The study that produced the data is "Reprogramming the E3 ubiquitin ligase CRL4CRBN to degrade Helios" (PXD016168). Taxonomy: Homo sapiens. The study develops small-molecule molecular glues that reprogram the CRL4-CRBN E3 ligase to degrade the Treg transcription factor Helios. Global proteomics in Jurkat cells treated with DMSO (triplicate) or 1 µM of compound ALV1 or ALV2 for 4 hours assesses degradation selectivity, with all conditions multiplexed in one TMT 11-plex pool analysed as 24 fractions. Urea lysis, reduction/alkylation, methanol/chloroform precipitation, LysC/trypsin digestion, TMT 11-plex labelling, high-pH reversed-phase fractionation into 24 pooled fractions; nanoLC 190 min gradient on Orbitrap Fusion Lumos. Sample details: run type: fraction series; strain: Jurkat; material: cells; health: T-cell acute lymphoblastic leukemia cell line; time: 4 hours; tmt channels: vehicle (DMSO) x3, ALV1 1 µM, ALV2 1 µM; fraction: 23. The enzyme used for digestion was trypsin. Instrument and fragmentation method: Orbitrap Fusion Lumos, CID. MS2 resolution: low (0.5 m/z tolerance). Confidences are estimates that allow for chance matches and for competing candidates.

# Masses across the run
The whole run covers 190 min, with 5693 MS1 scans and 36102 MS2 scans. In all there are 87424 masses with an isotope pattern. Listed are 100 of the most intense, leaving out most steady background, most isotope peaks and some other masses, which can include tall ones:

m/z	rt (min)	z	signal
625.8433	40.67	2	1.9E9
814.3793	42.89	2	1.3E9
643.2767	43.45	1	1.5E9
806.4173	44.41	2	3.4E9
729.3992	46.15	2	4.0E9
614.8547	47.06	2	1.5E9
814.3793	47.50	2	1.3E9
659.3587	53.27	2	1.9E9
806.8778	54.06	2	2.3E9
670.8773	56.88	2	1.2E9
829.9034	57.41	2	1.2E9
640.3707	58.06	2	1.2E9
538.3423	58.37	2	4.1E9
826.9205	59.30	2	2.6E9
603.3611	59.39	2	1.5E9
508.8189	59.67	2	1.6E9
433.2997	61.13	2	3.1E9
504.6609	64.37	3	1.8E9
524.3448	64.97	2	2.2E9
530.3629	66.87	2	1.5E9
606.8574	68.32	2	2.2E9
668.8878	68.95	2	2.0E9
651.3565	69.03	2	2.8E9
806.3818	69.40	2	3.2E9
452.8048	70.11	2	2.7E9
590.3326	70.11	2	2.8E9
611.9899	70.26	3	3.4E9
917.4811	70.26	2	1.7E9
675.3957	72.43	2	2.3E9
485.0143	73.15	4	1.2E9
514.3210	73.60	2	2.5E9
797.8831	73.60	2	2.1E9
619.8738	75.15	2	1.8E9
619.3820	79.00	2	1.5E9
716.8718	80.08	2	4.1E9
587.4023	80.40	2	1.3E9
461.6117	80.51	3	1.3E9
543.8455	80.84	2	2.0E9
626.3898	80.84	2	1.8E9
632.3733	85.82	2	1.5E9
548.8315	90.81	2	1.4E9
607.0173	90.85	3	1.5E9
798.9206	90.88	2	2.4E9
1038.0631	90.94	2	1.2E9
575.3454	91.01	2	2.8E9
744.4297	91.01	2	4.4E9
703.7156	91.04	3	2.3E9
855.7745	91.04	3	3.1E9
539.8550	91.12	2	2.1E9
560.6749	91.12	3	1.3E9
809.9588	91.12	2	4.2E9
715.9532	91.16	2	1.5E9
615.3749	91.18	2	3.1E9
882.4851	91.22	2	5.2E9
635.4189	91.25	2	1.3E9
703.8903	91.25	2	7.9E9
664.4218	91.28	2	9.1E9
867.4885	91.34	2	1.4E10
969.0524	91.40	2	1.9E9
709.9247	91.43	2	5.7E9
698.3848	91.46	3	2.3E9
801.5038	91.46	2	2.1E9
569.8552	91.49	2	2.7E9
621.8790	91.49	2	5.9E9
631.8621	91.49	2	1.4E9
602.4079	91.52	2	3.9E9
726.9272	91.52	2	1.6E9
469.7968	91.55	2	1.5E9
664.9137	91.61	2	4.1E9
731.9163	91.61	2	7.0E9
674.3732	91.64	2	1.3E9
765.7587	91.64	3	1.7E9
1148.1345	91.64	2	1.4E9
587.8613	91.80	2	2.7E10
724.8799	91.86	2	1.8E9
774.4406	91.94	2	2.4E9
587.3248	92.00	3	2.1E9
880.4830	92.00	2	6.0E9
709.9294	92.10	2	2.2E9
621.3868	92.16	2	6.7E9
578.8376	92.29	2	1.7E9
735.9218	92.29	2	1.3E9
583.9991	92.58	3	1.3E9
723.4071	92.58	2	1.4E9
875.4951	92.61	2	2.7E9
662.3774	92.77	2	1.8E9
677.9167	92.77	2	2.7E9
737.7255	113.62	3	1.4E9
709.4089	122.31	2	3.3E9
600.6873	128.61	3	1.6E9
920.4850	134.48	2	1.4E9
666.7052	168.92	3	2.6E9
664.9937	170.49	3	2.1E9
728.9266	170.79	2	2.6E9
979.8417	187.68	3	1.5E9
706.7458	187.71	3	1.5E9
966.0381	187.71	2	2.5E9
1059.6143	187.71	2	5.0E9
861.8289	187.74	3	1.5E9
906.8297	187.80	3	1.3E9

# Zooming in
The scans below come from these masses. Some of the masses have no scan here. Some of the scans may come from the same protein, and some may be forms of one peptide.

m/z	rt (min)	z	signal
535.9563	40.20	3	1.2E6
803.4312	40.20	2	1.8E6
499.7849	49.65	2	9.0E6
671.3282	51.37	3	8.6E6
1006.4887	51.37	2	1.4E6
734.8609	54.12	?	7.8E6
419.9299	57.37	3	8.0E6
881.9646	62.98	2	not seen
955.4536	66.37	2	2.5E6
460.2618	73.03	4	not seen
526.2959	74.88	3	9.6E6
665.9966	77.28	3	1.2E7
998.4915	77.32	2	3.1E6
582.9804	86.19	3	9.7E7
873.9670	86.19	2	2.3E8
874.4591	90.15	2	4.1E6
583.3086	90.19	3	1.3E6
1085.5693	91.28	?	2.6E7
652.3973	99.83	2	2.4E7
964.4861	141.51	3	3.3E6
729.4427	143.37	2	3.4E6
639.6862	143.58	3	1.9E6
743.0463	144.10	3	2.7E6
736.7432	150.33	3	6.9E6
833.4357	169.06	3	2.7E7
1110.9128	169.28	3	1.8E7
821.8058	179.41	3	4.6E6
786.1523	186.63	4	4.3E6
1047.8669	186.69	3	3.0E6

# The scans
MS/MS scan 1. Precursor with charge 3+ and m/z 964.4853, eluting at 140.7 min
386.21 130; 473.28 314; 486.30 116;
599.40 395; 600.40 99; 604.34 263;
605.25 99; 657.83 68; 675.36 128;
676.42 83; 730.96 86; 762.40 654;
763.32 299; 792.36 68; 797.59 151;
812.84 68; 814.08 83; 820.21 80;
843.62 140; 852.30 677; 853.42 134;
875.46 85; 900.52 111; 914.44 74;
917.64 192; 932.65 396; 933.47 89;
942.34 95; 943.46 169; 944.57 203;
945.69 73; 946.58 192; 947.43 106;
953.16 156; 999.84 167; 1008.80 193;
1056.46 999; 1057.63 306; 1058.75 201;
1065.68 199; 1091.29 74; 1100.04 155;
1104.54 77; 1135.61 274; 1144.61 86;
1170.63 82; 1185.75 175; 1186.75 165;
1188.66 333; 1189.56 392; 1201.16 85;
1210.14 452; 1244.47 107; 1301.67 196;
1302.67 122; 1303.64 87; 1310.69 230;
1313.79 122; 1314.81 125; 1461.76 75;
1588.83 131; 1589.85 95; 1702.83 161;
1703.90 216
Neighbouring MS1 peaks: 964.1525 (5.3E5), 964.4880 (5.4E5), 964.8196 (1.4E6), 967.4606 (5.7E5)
Matches: none found

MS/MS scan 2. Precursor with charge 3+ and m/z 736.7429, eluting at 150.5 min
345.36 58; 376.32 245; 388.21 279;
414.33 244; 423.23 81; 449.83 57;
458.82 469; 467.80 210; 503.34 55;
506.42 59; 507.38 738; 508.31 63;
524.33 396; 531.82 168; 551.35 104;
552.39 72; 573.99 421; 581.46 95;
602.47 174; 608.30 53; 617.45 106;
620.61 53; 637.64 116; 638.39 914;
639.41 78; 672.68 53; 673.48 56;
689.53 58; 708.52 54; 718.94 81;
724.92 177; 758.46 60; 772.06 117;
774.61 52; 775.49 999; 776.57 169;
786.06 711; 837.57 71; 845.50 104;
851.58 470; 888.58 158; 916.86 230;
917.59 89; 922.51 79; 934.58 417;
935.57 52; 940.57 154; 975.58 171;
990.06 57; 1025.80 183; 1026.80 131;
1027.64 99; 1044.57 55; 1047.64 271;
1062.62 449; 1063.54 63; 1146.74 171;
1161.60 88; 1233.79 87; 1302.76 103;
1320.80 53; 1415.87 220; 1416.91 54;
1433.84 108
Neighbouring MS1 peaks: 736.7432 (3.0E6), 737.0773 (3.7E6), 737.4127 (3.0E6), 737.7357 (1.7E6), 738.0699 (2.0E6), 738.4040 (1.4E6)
Matches:
1. [+229.1629]-VSSVSSSALVSSLHMMK[+229.1629] - high, 99%
Source protein: Coatomer subunit gamma-2 (COPG2, Q9UBF2)
Annotated peaks:
mz,ion
376.32,y1
507.38,y2
638.39,y3
775.49,y4
888.58,y5
975.58,y6
1062.62,y7
531.82,y7^2+
1161.60,y8
581.46,y8^2+
673.48,y10^2+
940.57,y16^2+
503.34,b3
602.47,b4
689.53,b5
345.36,b5^2+
934.58,b8
467.80,b8^2+
1047.64,b9
524.33,b9^2+
1146.74,b10
573.99,b10^2+
1233.79,b11
617.45,b11^2+
1320.80,b12
1433.84,b13
786.06,b14^2+
851.58,b15^2+
916.86,b16^2+
1044.57,y7-H2O
845.50,b7-H2O
458.82,b8-H2O^2+
1302.76,b12-H2O
1415.87,b13-H2O or y11-NH3
508.31,y2 isotope
639.41,y3 isotope
935.57,b8 isotope
1063.54,y7 isotope

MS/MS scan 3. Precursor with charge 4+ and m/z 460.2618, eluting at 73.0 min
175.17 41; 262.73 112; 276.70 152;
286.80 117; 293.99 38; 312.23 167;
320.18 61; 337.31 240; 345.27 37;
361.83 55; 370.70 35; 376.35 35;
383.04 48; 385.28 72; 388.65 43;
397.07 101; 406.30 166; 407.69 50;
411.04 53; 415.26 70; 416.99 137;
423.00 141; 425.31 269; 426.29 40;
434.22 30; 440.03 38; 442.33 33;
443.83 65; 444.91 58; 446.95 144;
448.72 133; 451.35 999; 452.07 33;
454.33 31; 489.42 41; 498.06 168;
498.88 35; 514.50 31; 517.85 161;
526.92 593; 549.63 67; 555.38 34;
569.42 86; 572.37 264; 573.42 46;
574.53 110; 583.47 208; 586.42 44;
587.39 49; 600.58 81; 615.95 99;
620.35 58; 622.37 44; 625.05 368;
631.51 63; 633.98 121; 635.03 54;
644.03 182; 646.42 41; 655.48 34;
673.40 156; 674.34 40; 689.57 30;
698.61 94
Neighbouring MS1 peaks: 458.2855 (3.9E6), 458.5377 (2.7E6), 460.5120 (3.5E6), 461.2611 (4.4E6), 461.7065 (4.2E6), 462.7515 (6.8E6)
Matches:
1. [+229.1629]-NAHSTAIAGLTFLHR - high, 99%
Source protein: WD repeat-containing protein 36 (WDR36, Q8NI36)
Annotated peaks:
mz,ion
175.17,y1
312.23,y2
425.31,y3
572.37,y4
286.80,y4^2+
673.40,y5
514.50,y9^2+
600.58,y11^2+
644.03,y12^2+
415.26,b2
276.70,b3^2+
406.30,b6^2+
526.92,b9^2+
583.47,b10^2+
633.98,b11^2+
517.85,b9-H2O^2+
574.53,b10-H2O^2+
625.05,b11-H2O^2+
698.61,b12-H2O^2+
337.31,y5^2+ or y9-H2O^3+
426.29,y3 isotope
573.42,y4 isotope
674.34,y5 isotope

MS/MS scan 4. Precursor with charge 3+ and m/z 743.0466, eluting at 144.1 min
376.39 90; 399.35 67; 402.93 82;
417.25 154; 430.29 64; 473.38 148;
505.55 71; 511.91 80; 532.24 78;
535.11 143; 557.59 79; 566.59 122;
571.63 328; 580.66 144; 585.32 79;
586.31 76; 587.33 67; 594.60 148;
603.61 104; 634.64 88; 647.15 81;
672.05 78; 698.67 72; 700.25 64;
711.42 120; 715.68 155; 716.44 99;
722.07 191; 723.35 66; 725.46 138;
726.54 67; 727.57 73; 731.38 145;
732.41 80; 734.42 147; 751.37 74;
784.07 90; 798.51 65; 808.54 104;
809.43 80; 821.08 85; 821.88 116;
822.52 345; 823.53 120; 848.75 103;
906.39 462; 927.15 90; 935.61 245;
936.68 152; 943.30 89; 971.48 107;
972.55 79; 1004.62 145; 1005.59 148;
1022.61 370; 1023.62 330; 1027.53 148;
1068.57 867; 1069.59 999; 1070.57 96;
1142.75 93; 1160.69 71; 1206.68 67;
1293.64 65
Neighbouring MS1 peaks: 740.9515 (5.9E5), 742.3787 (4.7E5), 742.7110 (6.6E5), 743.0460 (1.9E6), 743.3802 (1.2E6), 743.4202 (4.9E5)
Matches:
1. [+229.1629]-ISAYSALSHPYFQ[+0.9840]DLER - high, 98%
Source protein: Cyclin-dependent kinase 6 (CDK6, Q00534)
Annotated peaks:
mz,ion
417.25,y3
532.24,y4
808.54,y6
971.48,y7
1068.57,y8
535.11,y8^2+
603.61,y9^2+
647.15,y10^2+
943.30,y16^2+
430.29,b2
751.37,b5
376.39,b5^2+
822.52,b6
935.61,b7
1022.61,b8
511.91,b8^2+
580.66,b9^2+
784.07,b12^2+
848.75,b13^2+
906.39,b14^2+
399.35,y3-H2O
1004.62,b8-H2O
571.63,b9-H2O^2+
473.38,a3
823.53,b6 isotope
936.68,b7 isotope
972.55,y7 isotope

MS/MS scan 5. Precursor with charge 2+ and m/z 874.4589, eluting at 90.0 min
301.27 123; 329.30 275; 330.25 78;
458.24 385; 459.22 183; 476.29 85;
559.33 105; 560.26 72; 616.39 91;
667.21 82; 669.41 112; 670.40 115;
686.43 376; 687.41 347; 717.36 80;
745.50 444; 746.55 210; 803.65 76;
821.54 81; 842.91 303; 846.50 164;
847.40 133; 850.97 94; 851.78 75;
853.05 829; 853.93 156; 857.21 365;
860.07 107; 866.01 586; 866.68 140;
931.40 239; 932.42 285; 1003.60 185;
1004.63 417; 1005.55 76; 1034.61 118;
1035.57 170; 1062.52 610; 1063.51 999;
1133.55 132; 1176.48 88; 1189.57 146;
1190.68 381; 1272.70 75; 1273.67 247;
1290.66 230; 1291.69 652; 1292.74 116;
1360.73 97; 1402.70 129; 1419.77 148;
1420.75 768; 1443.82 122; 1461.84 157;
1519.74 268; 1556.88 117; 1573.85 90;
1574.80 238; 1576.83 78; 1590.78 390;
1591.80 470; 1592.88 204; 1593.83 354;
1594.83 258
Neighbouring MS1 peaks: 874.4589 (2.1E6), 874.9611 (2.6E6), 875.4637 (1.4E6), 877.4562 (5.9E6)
Matches:
1. [+229.1629]-VQ[+0.9840]TGEEGMPLSTIR - high, 98%
Source protein: Cyclin-dependent kinase 6 (CDK6, Q00534)
Annotated peaks:
mz,ion
476.29,y4
686.43,y6
1003.60,y9
1189.57,y11
1290.66,y12
1419.77,y13
329.30,b1
458.24,b2
559.33,b3
616.39,b4
745.50,b5
931.40,b7
1062.52,b8
1272.70,b10
1573.85,b13
669.41,y6-NH3
1273.67,y12-NH3
1402.70,y13-NH3
1556.88,b13-NH3
301.27,a1
717.36,a5
846.50,a6
746.55,b5 isotope

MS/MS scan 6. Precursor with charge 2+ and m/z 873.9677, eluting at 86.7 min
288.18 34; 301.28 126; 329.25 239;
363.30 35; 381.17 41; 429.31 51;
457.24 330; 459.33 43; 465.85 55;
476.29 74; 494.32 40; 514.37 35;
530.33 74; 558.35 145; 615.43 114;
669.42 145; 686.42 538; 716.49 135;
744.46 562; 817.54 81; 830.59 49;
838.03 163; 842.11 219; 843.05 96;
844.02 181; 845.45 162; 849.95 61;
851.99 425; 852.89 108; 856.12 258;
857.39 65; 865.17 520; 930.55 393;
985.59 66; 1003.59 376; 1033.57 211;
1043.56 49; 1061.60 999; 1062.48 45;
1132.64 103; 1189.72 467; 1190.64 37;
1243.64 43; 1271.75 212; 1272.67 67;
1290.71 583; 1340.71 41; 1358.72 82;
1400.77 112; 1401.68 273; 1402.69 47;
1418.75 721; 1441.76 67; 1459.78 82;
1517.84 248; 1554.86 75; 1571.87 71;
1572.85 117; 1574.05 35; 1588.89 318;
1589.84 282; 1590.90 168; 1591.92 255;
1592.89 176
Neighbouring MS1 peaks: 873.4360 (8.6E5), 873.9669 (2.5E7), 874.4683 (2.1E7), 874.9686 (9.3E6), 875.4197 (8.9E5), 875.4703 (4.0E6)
Against scan 5, the neutral mass is about 0.98 Da lighter. The peaks in common include scan 5's b1, y4, y6, y9, y11 and y12.
Matches:
1. [+229.1629]-VQTGEEGMPLSTIR - high, 99%
Source protein: Cyclin-dependent kinase 6 (CDK6, Q00534)
Annotated peaks:
mz,ion
288.18,y2
476.29,y4
686.42,y6
817.54,y7
1003.59,y9
1132.64,y10
1189.72,y11
1290.71,y12
1418.75,y13
329.25,b1
457.24,b2
558.35,b3
615.43,b4
744.46,b5
930.55,b7
1061.60,b8
1271.75,b10
1358.72,b11
1459.78,b12
1572.85,b13
459.33,y4-NH3
669.42,y6-NH3
985.59,y9-H2O
1400.77,y13-H2O
1401.68,y13-NH3
1043.56,b8-H2O
1340.71,b11-H2O
1441.76,b12-H2O
1554.86,b13-H2O
301.28,a1
530.33,a3
716.49,a5
845.45,a6
1033.57,a8
1243.64,a10
865.17,precursor-H2O^2+
1062.48,b8 isotope
1190.64,y11 isotope
1402.69,y13-NH3 isotope
1574.05,b13 isotope

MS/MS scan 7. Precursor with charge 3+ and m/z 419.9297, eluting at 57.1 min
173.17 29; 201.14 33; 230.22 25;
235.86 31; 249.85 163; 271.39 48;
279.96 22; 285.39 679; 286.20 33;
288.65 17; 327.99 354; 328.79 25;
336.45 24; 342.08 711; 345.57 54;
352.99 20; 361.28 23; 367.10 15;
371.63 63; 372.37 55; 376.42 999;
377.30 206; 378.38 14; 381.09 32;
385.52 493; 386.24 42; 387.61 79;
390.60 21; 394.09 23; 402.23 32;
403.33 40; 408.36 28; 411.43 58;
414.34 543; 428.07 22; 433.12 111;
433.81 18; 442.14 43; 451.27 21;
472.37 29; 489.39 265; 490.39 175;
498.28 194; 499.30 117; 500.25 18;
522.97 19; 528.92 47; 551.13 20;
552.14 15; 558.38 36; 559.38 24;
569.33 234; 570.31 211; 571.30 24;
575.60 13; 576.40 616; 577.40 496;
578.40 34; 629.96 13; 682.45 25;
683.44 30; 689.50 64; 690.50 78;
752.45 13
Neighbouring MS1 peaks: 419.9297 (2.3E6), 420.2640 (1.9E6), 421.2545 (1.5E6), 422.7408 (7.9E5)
Matches:
1. [+229.1629]-MHALSLK[+229.1629] - high, 99%
Source protein: Nuclear pore complex protein Nup155 (NUP155, O75694)
Annotated peaks:
mz,ion
489.39,y2
576.40,y3
689.50,y4
361.28,b1
498.28,b2
249.85,b2^2+
569.33,b3
285.39,b3^2+
682.45,b4
342.08,b4^2+
385.52,b5^2+
472.37,y2-NH3
558.38,y3-H2O
376.42,y1 or b5-H2O^2+
414.34,precursor-H2O^3+

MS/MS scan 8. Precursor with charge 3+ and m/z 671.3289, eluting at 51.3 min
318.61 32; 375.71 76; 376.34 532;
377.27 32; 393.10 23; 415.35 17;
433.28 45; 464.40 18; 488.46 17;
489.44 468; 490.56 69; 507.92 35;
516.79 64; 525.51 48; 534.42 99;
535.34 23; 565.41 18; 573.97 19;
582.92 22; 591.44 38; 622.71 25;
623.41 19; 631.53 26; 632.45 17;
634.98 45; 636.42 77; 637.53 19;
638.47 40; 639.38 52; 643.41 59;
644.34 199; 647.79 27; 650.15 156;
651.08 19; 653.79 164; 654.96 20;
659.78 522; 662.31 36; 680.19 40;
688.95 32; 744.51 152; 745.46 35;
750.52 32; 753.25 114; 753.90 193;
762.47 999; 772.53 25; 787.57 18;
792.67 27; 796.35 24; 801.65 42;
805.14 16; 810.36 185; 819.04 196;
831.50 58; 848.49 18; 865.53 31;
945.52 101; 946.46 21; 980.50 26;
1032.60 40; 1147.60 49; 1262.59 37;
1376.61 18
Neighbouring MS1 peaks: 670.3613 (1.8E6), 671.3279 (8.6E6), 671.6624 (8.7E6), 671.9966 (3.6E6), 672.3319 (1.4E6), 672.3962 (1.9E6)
Matches:
1. [+229.1629]-YSYTSNSDDNM[+15.9949]LK[+229.1629] - high, 99%
Source protein: BTB/POZ domain-containing adapter for CUL3-mediated RhoA degradation protein 3 (KCTD10, Q9H3F6)
Annotated peaks:
mz,ion
376.34,y1
489.44,y2
636.42,y3
750.52,y4
865.53,y5
433.28,y5^2+
980.50,y6
534.42,y7^2+
591.44,y8^2+
634.98,y9^2+
810.36,y12^2+
643.41,b3
744.51,b4
831.50,b5
945.52,b6
1032.60,b7
516.79,b7^2+
1147.60,b8
1262.59,b9
1376.61,b10
688.95,b10^2+
762.47,b11^2+
819.04,b12^2+
507.92,b7-H2O^2+
753.25,b11-H2O^2+
377.27,y1 isotope
490.56,y2 isotope
637.53,y3 isotope
745.46,b4 isotope
946.46,b6 isotope

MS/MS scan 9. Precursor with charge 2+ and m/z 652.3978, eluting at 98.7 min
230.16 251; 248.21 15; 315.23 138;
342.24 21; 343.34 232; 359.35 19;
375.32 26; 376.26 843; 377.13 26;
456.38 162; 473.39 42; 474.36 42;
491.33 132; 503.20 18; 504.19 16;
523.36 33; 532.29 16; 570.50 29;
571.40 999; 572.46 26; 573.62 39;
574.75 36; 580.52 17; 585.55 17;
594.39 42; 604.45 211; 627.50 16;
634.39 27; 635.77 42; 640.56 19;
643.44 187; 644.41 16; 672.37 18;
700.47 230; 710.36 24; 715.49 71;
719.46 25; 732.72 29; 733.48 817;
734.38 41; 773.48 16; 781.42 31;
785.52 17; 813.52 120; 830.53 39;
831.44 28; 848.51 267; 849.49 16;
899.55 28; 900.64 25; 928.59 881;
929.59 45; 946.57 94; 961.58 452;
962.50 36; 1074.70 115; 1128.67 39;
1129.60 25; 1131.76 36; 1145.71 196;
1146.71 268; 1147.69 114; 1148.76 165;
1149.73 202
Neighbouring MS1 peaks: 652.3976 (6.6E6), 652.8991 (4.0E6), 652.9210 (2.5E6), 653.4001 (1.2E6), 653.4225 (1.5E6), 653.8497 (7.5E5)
Matches:
1. [+229.1629]-ILDELDK[+229.1629] - high, 99%
Source protein: RNA polymerase II-associated protein 3 (RPAP3, Q9H6T3)
Annotated peaks:
mz,ion
376.26,y1
491.33,y2
604.45,y3
733.48,y4
848.51,y5
961.58,y6
343.34,b1
456.38,b2
571.40,b3
700.47,b4
813.52,b5
928.59,b6
473.39,y2-H2O
474.36,y2-NH3
715.49,y4-H2O
830.53,y5-H2O
315.23,a1
643.44,precursor-H2O^2+
377.13,y1 isotope
572.46,b3 isotope
734.38,y4 isotope
849.49,y5 isotope
929.59,b6 isotope
962.50,y6 isotope

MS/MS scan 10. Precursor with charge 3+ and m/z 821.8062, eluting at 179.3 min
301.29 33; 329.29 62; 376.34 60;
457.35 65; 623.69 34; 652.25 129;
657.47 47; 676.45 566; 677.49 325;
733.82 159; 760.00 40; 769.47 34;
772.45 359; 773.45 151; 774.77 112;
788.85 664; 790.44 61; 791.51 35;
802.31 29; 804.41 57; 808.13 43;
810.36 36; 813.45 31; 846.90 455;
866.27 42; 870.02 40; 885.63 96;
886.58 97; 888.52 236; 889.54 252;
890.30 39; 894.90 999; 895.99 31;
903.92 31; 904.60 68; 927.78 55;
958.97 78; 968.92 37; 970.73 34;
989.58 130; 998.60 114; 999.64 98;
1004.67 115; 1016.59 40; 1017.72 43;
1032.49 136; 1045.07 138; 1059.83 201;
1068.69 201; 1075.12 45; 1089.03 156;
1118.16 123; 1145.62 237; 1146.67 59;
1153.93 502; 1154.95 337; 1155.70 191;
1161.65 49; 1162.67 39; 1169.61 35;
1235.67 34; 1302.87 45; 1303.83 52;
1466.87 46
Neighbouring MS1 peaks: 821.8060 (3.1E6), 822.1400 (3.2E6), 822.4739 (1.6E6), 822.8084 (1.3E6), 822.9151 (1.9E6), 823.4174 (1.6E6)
Matches:
1. [+229.1629]-VQAEDLLYGK[+229.1629]PDGAFLIR - high, 99%
Source protein: Phosphatidylinositol 3-kinase regulatory subunit gamma (PIK3R3, Q92569)
Annotated peaks:
mz,ion
676.45,y6
888.52,y8
623.69,y9^2+
1302.87,y10
652.25,y10^2+
733.82,y11^2+
846.90,y13^2+
903.92,y14^2+
329.29,b1
457.35,b2
657.47,b4
772.45,b5
998.60,b7
1161.65,b8
788.85,b10^2+
894.90,b12^2+
1032.49,b15^2+
1089.03,b16^2+
1145.62,b17^2+
301.29,a1
885.63,b6 or b12-H2O^2+
677.49,y6 isotope
773.45,b5 isotope
1162.67,b8 isotope

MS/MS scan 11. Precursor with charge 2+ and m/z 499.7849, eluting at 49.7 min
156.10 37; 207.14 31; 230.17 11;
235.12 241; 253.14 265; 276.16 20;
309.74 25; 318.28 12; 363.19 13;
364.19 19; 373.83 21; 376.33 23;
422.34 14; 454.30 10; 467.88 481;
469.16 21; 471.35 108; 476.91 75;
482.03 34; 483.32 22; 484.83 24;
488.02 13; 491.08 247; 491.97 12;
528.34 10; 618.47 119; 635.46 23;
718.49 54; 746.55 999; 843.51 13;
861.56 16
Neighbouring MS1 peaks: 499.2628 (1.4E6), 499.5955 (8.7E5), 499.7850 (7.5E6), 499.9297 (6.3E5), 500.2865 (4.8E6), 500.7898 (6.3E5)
Matches:
1. [+229.1629]-AGIFQPH - high, 98%
Source protein: Nuclear pore complex protein Nup155 (NUP155, O75694)
Annotated peaks:
mz,ion
156.10,y1
253.14,y2
471.35,b3
618.47,b4
746.55,b5
843.51,b6
235.12,y2-H2O
363.19,y3-H2O
718.49,a5
491.08,precursor-H2O^2+

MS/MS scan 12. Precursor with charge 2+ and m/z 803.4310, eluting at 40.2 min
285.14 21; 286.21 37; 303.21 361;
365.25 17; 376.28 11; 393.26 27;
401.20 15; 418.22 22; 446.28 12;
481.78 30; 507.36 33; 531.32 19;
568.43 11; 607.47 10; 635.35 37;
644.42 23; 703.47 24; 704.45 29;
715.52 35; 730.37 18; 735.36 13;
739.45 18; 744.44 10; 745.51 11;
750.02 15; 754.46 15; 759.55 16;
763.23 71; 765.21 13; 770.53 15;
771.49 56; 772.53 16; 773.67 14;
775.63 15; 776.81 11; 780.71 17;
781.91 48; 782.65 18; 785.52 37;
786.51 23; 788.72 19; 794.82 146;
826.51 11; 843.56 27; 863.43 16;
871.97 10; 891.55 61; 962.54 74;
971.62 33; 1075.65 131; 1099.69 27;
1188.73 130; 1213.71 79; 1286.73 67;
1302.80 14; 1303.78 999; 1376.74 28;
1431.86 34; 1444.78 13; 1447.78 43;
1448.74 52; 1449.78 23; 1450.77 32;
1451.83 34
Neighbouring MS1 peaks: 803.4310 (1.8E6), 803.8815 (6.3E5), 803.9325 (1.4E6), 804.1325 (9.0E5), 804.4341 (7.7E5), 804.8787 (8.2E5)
Matches:
1. [+229.1629]-YNQQQALIDQR - high, 99%
Source protein: Centrosomal protein of 70 kDa (CEP70, Q8NHQ1)
Annotated peaks:
mz,ion
303.21,y2
418.22,y3
531.32,y4
644.42,y5
715.52,y6
843.56,y7
971.62,y8
1099.69,y9
1213.71,y10
393.26,b1
507.36,b2
635.35,b3
891.55,b5
962.54,b6
1075.65,b7
1188.73,b8
1303.78,b9
1431.86,b10
286.21,y2-NH3
1286.73,b9-NH3
794.82,precursor-H2O^2+

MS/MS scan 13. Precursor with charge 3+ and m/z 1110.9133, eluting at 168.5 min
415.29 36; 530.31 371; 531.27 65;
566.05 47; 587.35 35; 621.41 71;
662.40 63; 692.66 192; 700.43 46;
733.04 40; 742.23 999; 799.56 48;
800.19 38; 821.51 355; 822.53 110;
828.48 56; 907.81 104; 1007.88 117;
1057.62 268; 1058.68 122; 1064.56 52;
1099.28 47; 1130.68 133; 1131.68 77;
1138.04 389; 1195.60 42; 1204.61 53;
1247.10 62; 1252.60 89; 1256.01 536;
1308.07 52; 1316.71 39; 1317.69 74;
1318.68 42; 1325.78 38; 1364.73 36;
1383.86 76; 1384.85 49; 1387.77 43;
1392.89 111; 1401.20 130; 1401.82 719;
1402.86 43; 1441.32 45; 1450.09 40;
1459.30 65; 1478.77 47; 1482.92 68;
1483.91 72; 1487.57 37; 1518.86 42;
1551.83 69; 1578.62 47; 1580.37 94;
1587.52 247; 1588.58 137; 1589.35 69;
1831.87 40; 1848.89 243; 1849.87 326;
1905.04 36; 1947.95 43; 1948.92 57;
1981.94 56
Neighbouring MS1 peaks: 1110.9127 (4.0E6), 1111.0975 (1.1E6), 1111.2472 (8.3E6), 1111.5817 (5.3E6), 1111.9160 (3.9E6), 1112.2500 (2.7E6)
Matches:
1. [+229.1629]-GQDGLQNDFLSISEDVPRPPDTVSTGK[+229.1629] - high, 99%
Source protein: Pseudouridylate synthase 7 homolog (PUS7, Q96PZ0)
Annotated peaks:
mz,ion
621.41,y4
821.51,y6
1130.68,y9
566.05,y9^2+
1383.86,y11
692.66,y11^2+
1482.92,y12
742.23,y12^2+
799.56,y13^2+
907.81,y15^2+
1007.88,y17^2+
1064.56,y18^2+
1138.04,y19^2+
1252.60,y21^2+
1401.20,y24^2+
530.31,b3
587.35,b4
700.43,b5
828.48,b6
1057.62,b8
1204.61,b9
1317.69,b10
1848.89,b15
1947.95,b16
1256.01,b21^2+
1387.77,b11-NH3
1831.87,b15-NH3
531.27,b3 isotope
822.53,y6 isotope
1058.68,b8 isotope
1131.68,y9 isotope
1318.68,b10 isotope
1384.85,y11 isotope
1483.91,y12 isotope
1849.87,b15 isotope
1948.92,b16 isotope

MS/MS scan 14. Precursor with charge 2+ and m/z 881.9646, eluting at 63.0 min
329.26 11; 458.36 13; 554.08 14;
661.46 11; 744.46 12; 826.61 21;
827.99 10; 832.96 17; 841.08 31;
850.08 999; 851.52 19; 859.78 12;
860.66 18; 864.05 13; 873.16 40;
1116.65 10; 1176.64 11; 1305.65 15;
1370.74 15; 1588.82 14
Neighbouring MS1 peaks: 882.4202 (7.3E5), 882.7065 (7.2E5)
Against scan 6, this peptide measures about 15.99 Da heavier. Recurring here: scan 6's b1 and b5. Moved by the same mass: that scan's b13 to 1588.82.
Matches:
1. [+229.1629]-VQTGEEGM[+15.9949]PLSTIR - fairly high, 90%
Source protein: Cyclin-dependent kinase 6 (CDK6, Q00534)
Annotated peaks:
mz,ion
329.26,b1
744.46,b5
1588.82,b13
873.16,precursor-H2O^2+

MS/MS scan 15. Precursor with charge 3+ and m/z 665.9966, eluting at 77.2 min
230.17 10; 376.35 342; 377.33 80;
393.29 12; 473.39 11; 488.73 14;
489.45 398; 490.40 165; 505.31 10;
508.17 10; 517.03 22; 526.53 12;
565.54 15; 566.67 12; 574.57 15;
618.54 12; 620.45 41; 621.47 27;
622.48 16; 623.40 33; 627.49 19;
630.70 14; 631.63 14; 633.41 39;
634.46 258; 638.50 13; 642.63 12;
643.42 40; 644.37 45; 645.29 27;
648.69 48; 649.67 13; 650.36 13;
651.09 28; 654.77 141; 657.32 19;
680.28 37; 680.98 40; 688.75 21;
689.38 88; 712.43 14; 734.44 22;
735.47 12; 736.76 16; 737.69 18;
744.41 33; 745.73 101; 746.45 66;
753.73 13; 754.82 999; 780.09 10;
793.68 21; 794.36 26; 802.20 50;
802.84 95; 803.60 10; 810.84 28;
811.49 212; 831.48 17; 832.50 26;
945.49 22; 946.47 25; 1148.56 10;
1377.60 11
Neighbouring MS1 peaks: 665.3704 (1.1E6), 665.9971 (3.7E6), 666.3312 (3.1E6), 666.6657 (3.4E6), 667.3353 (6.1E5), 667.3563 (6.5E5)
Against scan 8, the neutral mass is about 16.00 Da lighter. The peaks in common include scan 8's b3, b4, b6, b7^2+, b10^2+, y1 and y2. Shifted by that mass, divided by the ion's charge: scan 8's b12^2+ to 810.84, y3 to 620.45, y4 to 734.44, y12^2+ to 802.84.
Matches:
1. [+229.1629]-YSYTSNSDDNMLK[+229.1629] - high, 99%
Source protein: BTB/POZ domain-containing adapter for CUL3-mediated RhoA degradation protein 3 (KCTD10, Q9H3F6)
Annotated peaks:
mz,ion
376.35,y1
489.45,y2
620.45,y3
734.44,y4
802.84,y12^2+
643.42,b3
744.41,b4
945.49,b6
517.03,b7^2+
688.75,b10^2+
810.84,b12^2+
832.50,y5-NH3
946.47,y6-H2O
745.73,b11-H2O^2+ or b11-NH3^2+
377.33,y1 isotope
490.40,y2 isotope
735.47,y4 isotope

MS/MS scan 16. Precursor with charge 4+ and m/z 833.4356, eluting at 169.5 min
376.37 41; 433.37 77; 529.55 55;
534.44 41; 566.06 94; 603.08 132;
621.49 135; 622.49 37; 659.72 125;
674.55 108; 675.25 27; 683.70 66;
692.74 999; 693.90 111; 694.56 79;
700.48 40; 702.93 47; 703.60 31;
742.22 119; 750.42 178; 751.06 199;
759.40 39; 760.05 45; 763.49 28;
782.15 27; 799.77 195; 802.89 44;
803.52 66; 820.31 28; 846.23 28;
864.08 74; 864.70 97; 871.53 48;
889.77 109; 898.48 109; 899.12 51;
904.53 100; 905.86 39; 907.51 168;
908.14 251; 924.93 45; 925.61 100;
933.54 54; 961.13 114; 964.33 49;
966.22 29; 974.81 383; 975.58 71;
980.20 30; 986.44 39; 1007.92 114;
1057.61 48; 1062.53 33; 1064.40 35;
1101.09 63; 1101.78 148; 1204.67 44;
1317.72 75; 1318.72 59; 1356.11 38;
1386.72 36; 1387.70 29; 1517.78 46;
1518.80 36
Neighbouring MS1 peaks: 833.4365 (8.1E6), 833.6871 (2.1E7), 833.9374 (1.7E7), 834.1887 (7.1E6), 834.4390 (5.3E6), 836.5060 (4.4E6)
The same neutral mass as scan 13, at another charge. Shared peaks include that scan's y4, y9^2+, y11^2+, y12^2+, y13^2+, y15^2+, y17^2+ and y18^2+.
Matches:
1. [+229.1629]-GQDGLQNDFLSISEDVPRPPDTVSTGK[+229.1629] - high, 99%
Source protein: Pseudouridylate synthase 7 homolog (PUS7, Q96PZ0)
Annotated peaks:
mz,ion
376.37,y1
433.37,y2
534.44,y3
621.49,y4
566.06,y9^2+
692.74,y11^2+
742.22,y12^2+
799.77,y13^2+
864.08,y14^2+
907.51,y15^2+
964.33,y16^2+
1007.92,y17^2+
1064.40,y18^2+
700.48,b5
1057.61,b8
1204.67,b9
603.08,b9^2+
1317.72,b10
659.72,b10^2+
1517.78,b12
974.81,b16^2+
1101.09,b18^2+
898.48,y15-H2O^2+
1386.72,b11-H2O
622.49,y4 isotope
1318.72,b10 isotope
1518.80,b12 isotope

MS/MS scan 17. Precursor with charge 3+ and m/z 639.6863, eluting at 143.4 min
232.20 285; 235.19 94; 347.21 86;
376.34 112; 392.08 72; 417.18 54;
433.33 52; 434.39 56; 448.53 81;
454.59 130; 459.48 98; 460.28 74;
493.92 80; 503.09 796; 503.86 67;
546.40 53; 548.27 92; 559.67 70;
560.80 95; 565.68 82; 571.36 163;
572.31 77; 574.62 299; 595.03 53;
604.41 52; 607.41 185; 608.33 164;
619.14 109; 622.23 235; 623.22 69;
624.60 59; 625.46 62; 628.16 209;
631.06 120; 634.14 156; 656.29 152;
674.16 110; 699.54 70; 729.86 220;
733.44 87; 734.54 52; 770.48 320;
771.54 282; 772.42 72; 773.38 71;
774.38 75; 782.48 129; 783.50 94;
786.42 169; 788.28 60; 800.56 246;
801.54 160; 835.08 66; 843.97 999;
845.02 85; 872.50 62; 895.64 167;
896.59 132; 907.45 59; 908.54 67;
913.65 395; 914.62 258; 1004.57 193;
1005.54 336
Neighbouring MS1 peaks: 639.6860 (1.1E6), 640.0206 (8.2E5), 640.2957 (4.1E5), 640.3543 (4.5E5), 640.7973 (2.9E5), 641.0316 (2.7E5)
Matches:
1. [+229.1629]-VLEAGTLPHYFLN[+0.9840]GR - fairly high, 95%
Source protein: Transmembrane protein 102 (TMEM102, Q8N9M5)
Annotated peaks:
mz,ion
232.20,y2
347.21,y3
607.41,y5
770.48,y6
907.45,y7
454.59,y7^2+
1004.57,y8
503.09,y8^2+
674.16,y12^2+
571.36,b3
699.54,b5
800.56,b6
913.65,b7
574.62,b9^2+
656.29,b10^2+
782.48,b6-H2O
895.64,b7-H2O
448.53,b7-H2O^2+
572.31,b3 isotope
801.54,b6 isotope
914.62,b7 isotope

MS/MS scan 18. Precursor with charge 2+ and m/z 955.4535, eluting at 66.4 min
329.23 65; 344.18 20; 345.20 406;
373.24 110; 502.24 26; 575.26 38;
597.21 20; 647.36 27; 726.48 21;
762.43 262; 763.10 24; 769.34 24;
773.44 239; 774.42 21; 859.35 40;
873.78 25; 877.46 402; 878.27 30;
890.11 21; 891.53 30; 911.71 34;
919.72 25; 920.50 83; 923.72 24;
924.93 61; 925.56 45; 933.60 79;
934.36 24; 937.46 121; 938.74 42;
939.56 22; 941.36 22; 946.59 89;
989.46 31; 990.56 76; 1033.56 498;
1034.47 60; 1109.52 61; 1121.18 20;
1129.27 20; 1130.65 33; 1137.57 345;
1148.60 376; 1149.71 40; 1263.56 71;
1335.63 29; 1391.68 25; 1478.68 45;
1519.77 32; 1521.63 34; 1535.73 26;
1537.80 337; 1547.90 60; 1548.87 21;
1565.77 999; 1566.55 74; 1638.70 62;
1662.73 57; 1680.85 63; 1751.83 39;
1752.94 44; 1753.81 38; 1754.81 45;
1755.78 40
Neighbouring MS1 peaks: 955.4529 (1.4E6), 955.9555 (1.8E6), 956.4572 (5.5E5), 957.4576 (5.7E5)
Matches:
1. [+229.1629]-N[+0.9840]SSQDDLFPTSDTPR - high, 98%
Source protein: RNA polymerase II-associated protein 3 (RPAP3, Q9H6T3)
Annotated peaks:
mz,ion
373.24,y3
575.26,y5
773.44,y7
920.50,y8
1033.56,y9
1148.60,y10
1263.56,y11
1391.68,y12
1478.68,y13
1565.77,y14
345.20,b1
647.36,b4
762.43,b5
877.46,b6
990.56,b7
1137.57,b8
1335.63,b10
1537.80,b12
1638.70,b13
1130.65,y10-H2O
502.24,b3-NH3
859.35,b6-H2O
1519.77,b12-H2O
946.59,precursor-H2O^2+
774.42,y7 isotope
878.27,b6 isotope
1034.47,y9 isotope
1149.71,y10 isotope

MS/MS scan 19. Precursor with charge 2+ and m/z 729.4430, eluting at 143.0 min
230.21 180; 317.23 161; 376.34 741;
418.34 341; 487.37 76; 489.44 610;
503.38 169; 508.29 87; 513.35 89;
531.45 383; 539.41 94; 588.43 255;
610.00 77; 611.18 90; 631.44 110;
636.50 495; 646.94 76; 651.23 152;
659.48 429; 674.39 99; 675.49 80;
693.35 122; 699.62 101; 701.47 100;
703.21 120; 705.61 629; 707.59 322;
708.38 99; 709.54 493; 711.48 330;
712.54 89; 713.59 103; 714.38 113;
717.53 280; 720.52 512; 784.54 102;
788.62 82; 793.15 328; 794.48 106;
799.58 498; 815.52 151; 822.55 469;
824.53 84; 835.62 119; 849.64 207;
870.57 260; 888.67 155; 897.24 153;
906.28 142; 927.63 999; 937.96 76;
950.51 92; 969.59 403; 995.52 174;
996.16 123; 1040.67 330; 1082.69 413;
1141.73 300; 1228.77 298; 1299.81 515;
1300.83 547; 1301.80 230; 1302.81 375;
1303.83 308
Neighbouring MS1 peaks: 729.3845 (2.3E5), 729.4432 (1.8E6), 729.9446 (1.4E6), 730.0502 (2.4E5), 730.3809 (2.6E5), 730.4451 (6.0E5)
Matches:
1. [+229.1629]-STIGAYFLK[+229.1629] - high, 99%
Source protein: WD repeat-containing protein 36 (WDR36, Q8NI36)
Annotated peaks:
mz,ion
376.34,y1
489.44,y2
636.50,y3
799.58,y4
870.57,y5
927.63,y6
1040.67,y7
1141.73,y8
317.23,b1
418.34,b2
531.45,b3
588.43,b4
659.48,b5
822.55,b6
969.59,b7
1082.69,b8
513.35,b3-H2O
503.38,a3
631.44,a5
720.52,precursor-H2O^2+

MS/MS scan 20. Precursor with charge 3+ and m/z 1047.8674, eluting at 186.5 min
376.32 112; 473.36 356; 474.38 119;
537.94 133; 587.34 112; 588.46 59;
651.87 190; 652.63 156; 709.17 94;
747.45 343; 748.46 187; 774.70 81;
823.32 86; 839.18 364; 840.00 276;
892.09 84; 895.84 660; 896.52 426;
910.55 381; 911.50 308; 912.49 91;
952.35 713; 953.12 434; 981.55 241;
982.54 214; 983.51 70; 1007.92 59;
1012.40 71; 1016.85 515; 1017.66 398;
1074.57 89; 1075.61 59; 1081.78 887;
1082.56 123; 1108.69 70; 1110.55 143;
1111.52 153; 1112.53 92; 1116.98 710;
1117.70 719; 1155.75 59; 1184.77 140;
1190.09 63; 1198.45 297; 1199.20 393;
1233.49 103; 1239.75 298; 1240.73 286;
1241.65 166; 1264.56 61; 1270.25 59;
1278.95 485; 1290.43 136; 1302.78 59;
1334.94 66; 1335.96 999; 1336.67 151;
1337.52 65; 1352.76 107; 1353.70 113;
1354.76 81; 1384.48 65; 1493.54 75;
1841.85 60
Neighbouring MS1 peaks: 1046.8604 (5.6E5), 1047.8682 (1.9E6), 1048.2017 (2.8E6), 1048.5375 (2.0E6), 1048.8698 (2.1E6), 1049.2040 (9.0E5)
Matches:
1. [+229.1629]-GK[+229.1629]WEDLDNMELIEEAYC[+57.0215]NPK[+229.1629] - high, 99%
Source protein: Protein mono-ADP-ribosyltransferase PARP12 (PARP12, Q9H0J9)
Annotated peaks:
mz,ion
376.32,y1
473.36,y2
587.34,y3
747.45,y4
910.55,y5
981.55,y6
1110.55,y7
1239.75,y8
1352.76,y9
1074.57,b5
537.94,b5^2+
1302.78,b7
651.87,b7^2+
709.17,b8^2+
774.70,b9^2+
839.18,b10^2+
895.84,b11^2+
952.35,b12^2+
1016.85,b13^2+
1116.98,b15^2+
1198.45,b16^2+
474.38,y2 isotope
748.46,y4 isotope
1075.61,b5 isotope
1240.73,y8 isotope
1353.70,y9 isotope

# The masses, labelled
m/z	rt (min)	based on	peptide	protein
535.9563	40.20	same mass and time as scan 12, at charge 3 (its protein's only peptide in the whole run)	[+229.1629]-YNQQQALIDQR	CEP70 (rests on one peptide)
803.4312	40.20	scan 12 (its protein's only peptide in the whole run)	[+229.1629]-YNQQQALIDQR	CEP70 (rests on one peptide)
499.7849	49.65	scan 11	[+229.1629]-AGIFQPH	NUP155
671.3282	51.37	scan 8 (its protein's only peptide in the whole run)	[+229.1629]-YSYTSNSDDNM[+15.9949]LK[+229.1629]	KCTD10 (rests on one peptide)
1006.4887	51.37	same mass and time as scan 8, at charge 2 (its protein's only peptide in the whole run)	[+229.1629]-YSYTSNSDDNM[+15.9949]LK[+229.1629]	KCTD10 (rests on one peptide)
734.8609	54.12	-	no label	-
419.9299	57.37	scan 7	[+229.1629]-MHALSLK[+229.1629]	NUP155
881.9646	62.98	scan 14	[+229.1629]-VQTGEEGM[+15.9949]PLSTIR	CDK6
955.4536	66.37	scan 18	[+229.1629]-N[+0.9840]SSQDDLFPTSDTPR	RPAP3
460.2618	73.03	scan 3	[+229.1629]-NAHSTAIAGLTFLHR	WDR36
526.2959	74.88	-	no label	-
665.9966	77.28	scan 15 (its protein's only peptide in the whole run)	[+229.1629]-YSYTSNSDDNMLK[+229.1629]	KCTD10 (rests on one peptide)
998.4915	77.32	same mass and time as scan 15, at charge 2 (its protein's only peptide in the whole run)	[+229.1629]-YSYTSNSDDNMLK[+229.1629]	KCTD10 (rests on one peptide)
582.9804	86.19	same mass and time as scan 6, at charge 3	[+229.1629]-VQTGEEGMPLSTIR	CDK6
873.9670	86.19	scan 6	[+229.1629]-VQTGEEGMPLSTIR	CDK6
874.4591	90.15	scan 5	[+229.1629]-VQ[+0.9840]TGEEGMPLSTIR	CDK6
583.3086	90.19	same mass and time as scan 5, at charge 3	[+229.1629]-VQ[+0.9840]TGEEGMPLSTIR	CDK6
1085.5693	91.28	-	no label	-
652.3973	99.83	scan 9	[+229.1629]-ILDELDK[+229.1629]	RPAP3
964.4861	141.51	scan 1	no label	-
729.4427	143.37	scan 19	[+229.1629]-STIGAYFLK[+229.1629]	WDR36
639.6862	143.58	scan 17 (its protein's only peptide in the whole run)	[+229.1629]-VLEAGTLPHYFLN[+0.9840]GR	TMEM102 (rests on one peptide)
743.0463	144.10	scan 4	[+229.1629]-ISAYSALSHPYFQ[+0.9840]DLER	CDK6
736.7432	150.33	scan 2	[+229.1629]-VSSVSSSALVSSLHMMK[+229.1629]	COPG2
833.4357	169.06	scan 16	[+229.1629]-GQDGLQNDFLSISEDVPRPPDTVSTGK[+229.1629]	PUS7
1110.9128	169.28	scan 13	[+229.1629]-GQDGLQNDFLSISEDVPRPPDTVSTGK[+229.1629]	PUS7
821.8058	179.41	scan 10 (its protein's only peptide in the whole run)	[+229.1629]-VQAEDLLYGK[+229.1629]PDGAFLIR	PIK3R3 (rests on one peptide)
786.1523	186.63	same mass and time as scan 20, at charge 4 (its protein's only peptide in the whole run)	[+229.1629]-GK[+229.1629]WEDLDNMELIEEAYC[+57.0215]NPK[+229.1629]	PARP12 (rests on one peptide)
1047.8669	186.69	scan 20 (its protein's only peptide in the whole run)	[+229.1629]-GK[+229.1629]WEDLDNMELIEEAYC[+57.0215]NPK[+229.1629]	PARP12 (rests on one peptide)

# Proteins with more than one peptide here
- Scans 3 and 19: 2 peptides of WD repeat-containing protein 36 (WDR36, Q8NI36). These scans cover residues 274-288 and 422-430 of its 895 residues.
- Scans 4, 5, 6 and 14: 2 peptides of Cyclin-dependent kinase 6 (CDK6, Q00534). These scans cover residues 47-60 and 289-305 of its 326 residues.
- Scans 7 and 11: 2 peptides of Nuclear pore complex protein Nup155 (NUP155, O75694). These scans cover residues 154-160 and 1241-1247 of its 1391 residues.
- Scans 9 and 18: 2 peptides of RNA polymerase II-associated protein 3 (RPAP3, Q9H6T3). These scans cover residues 101-107 and 479-493 of its 665 residues.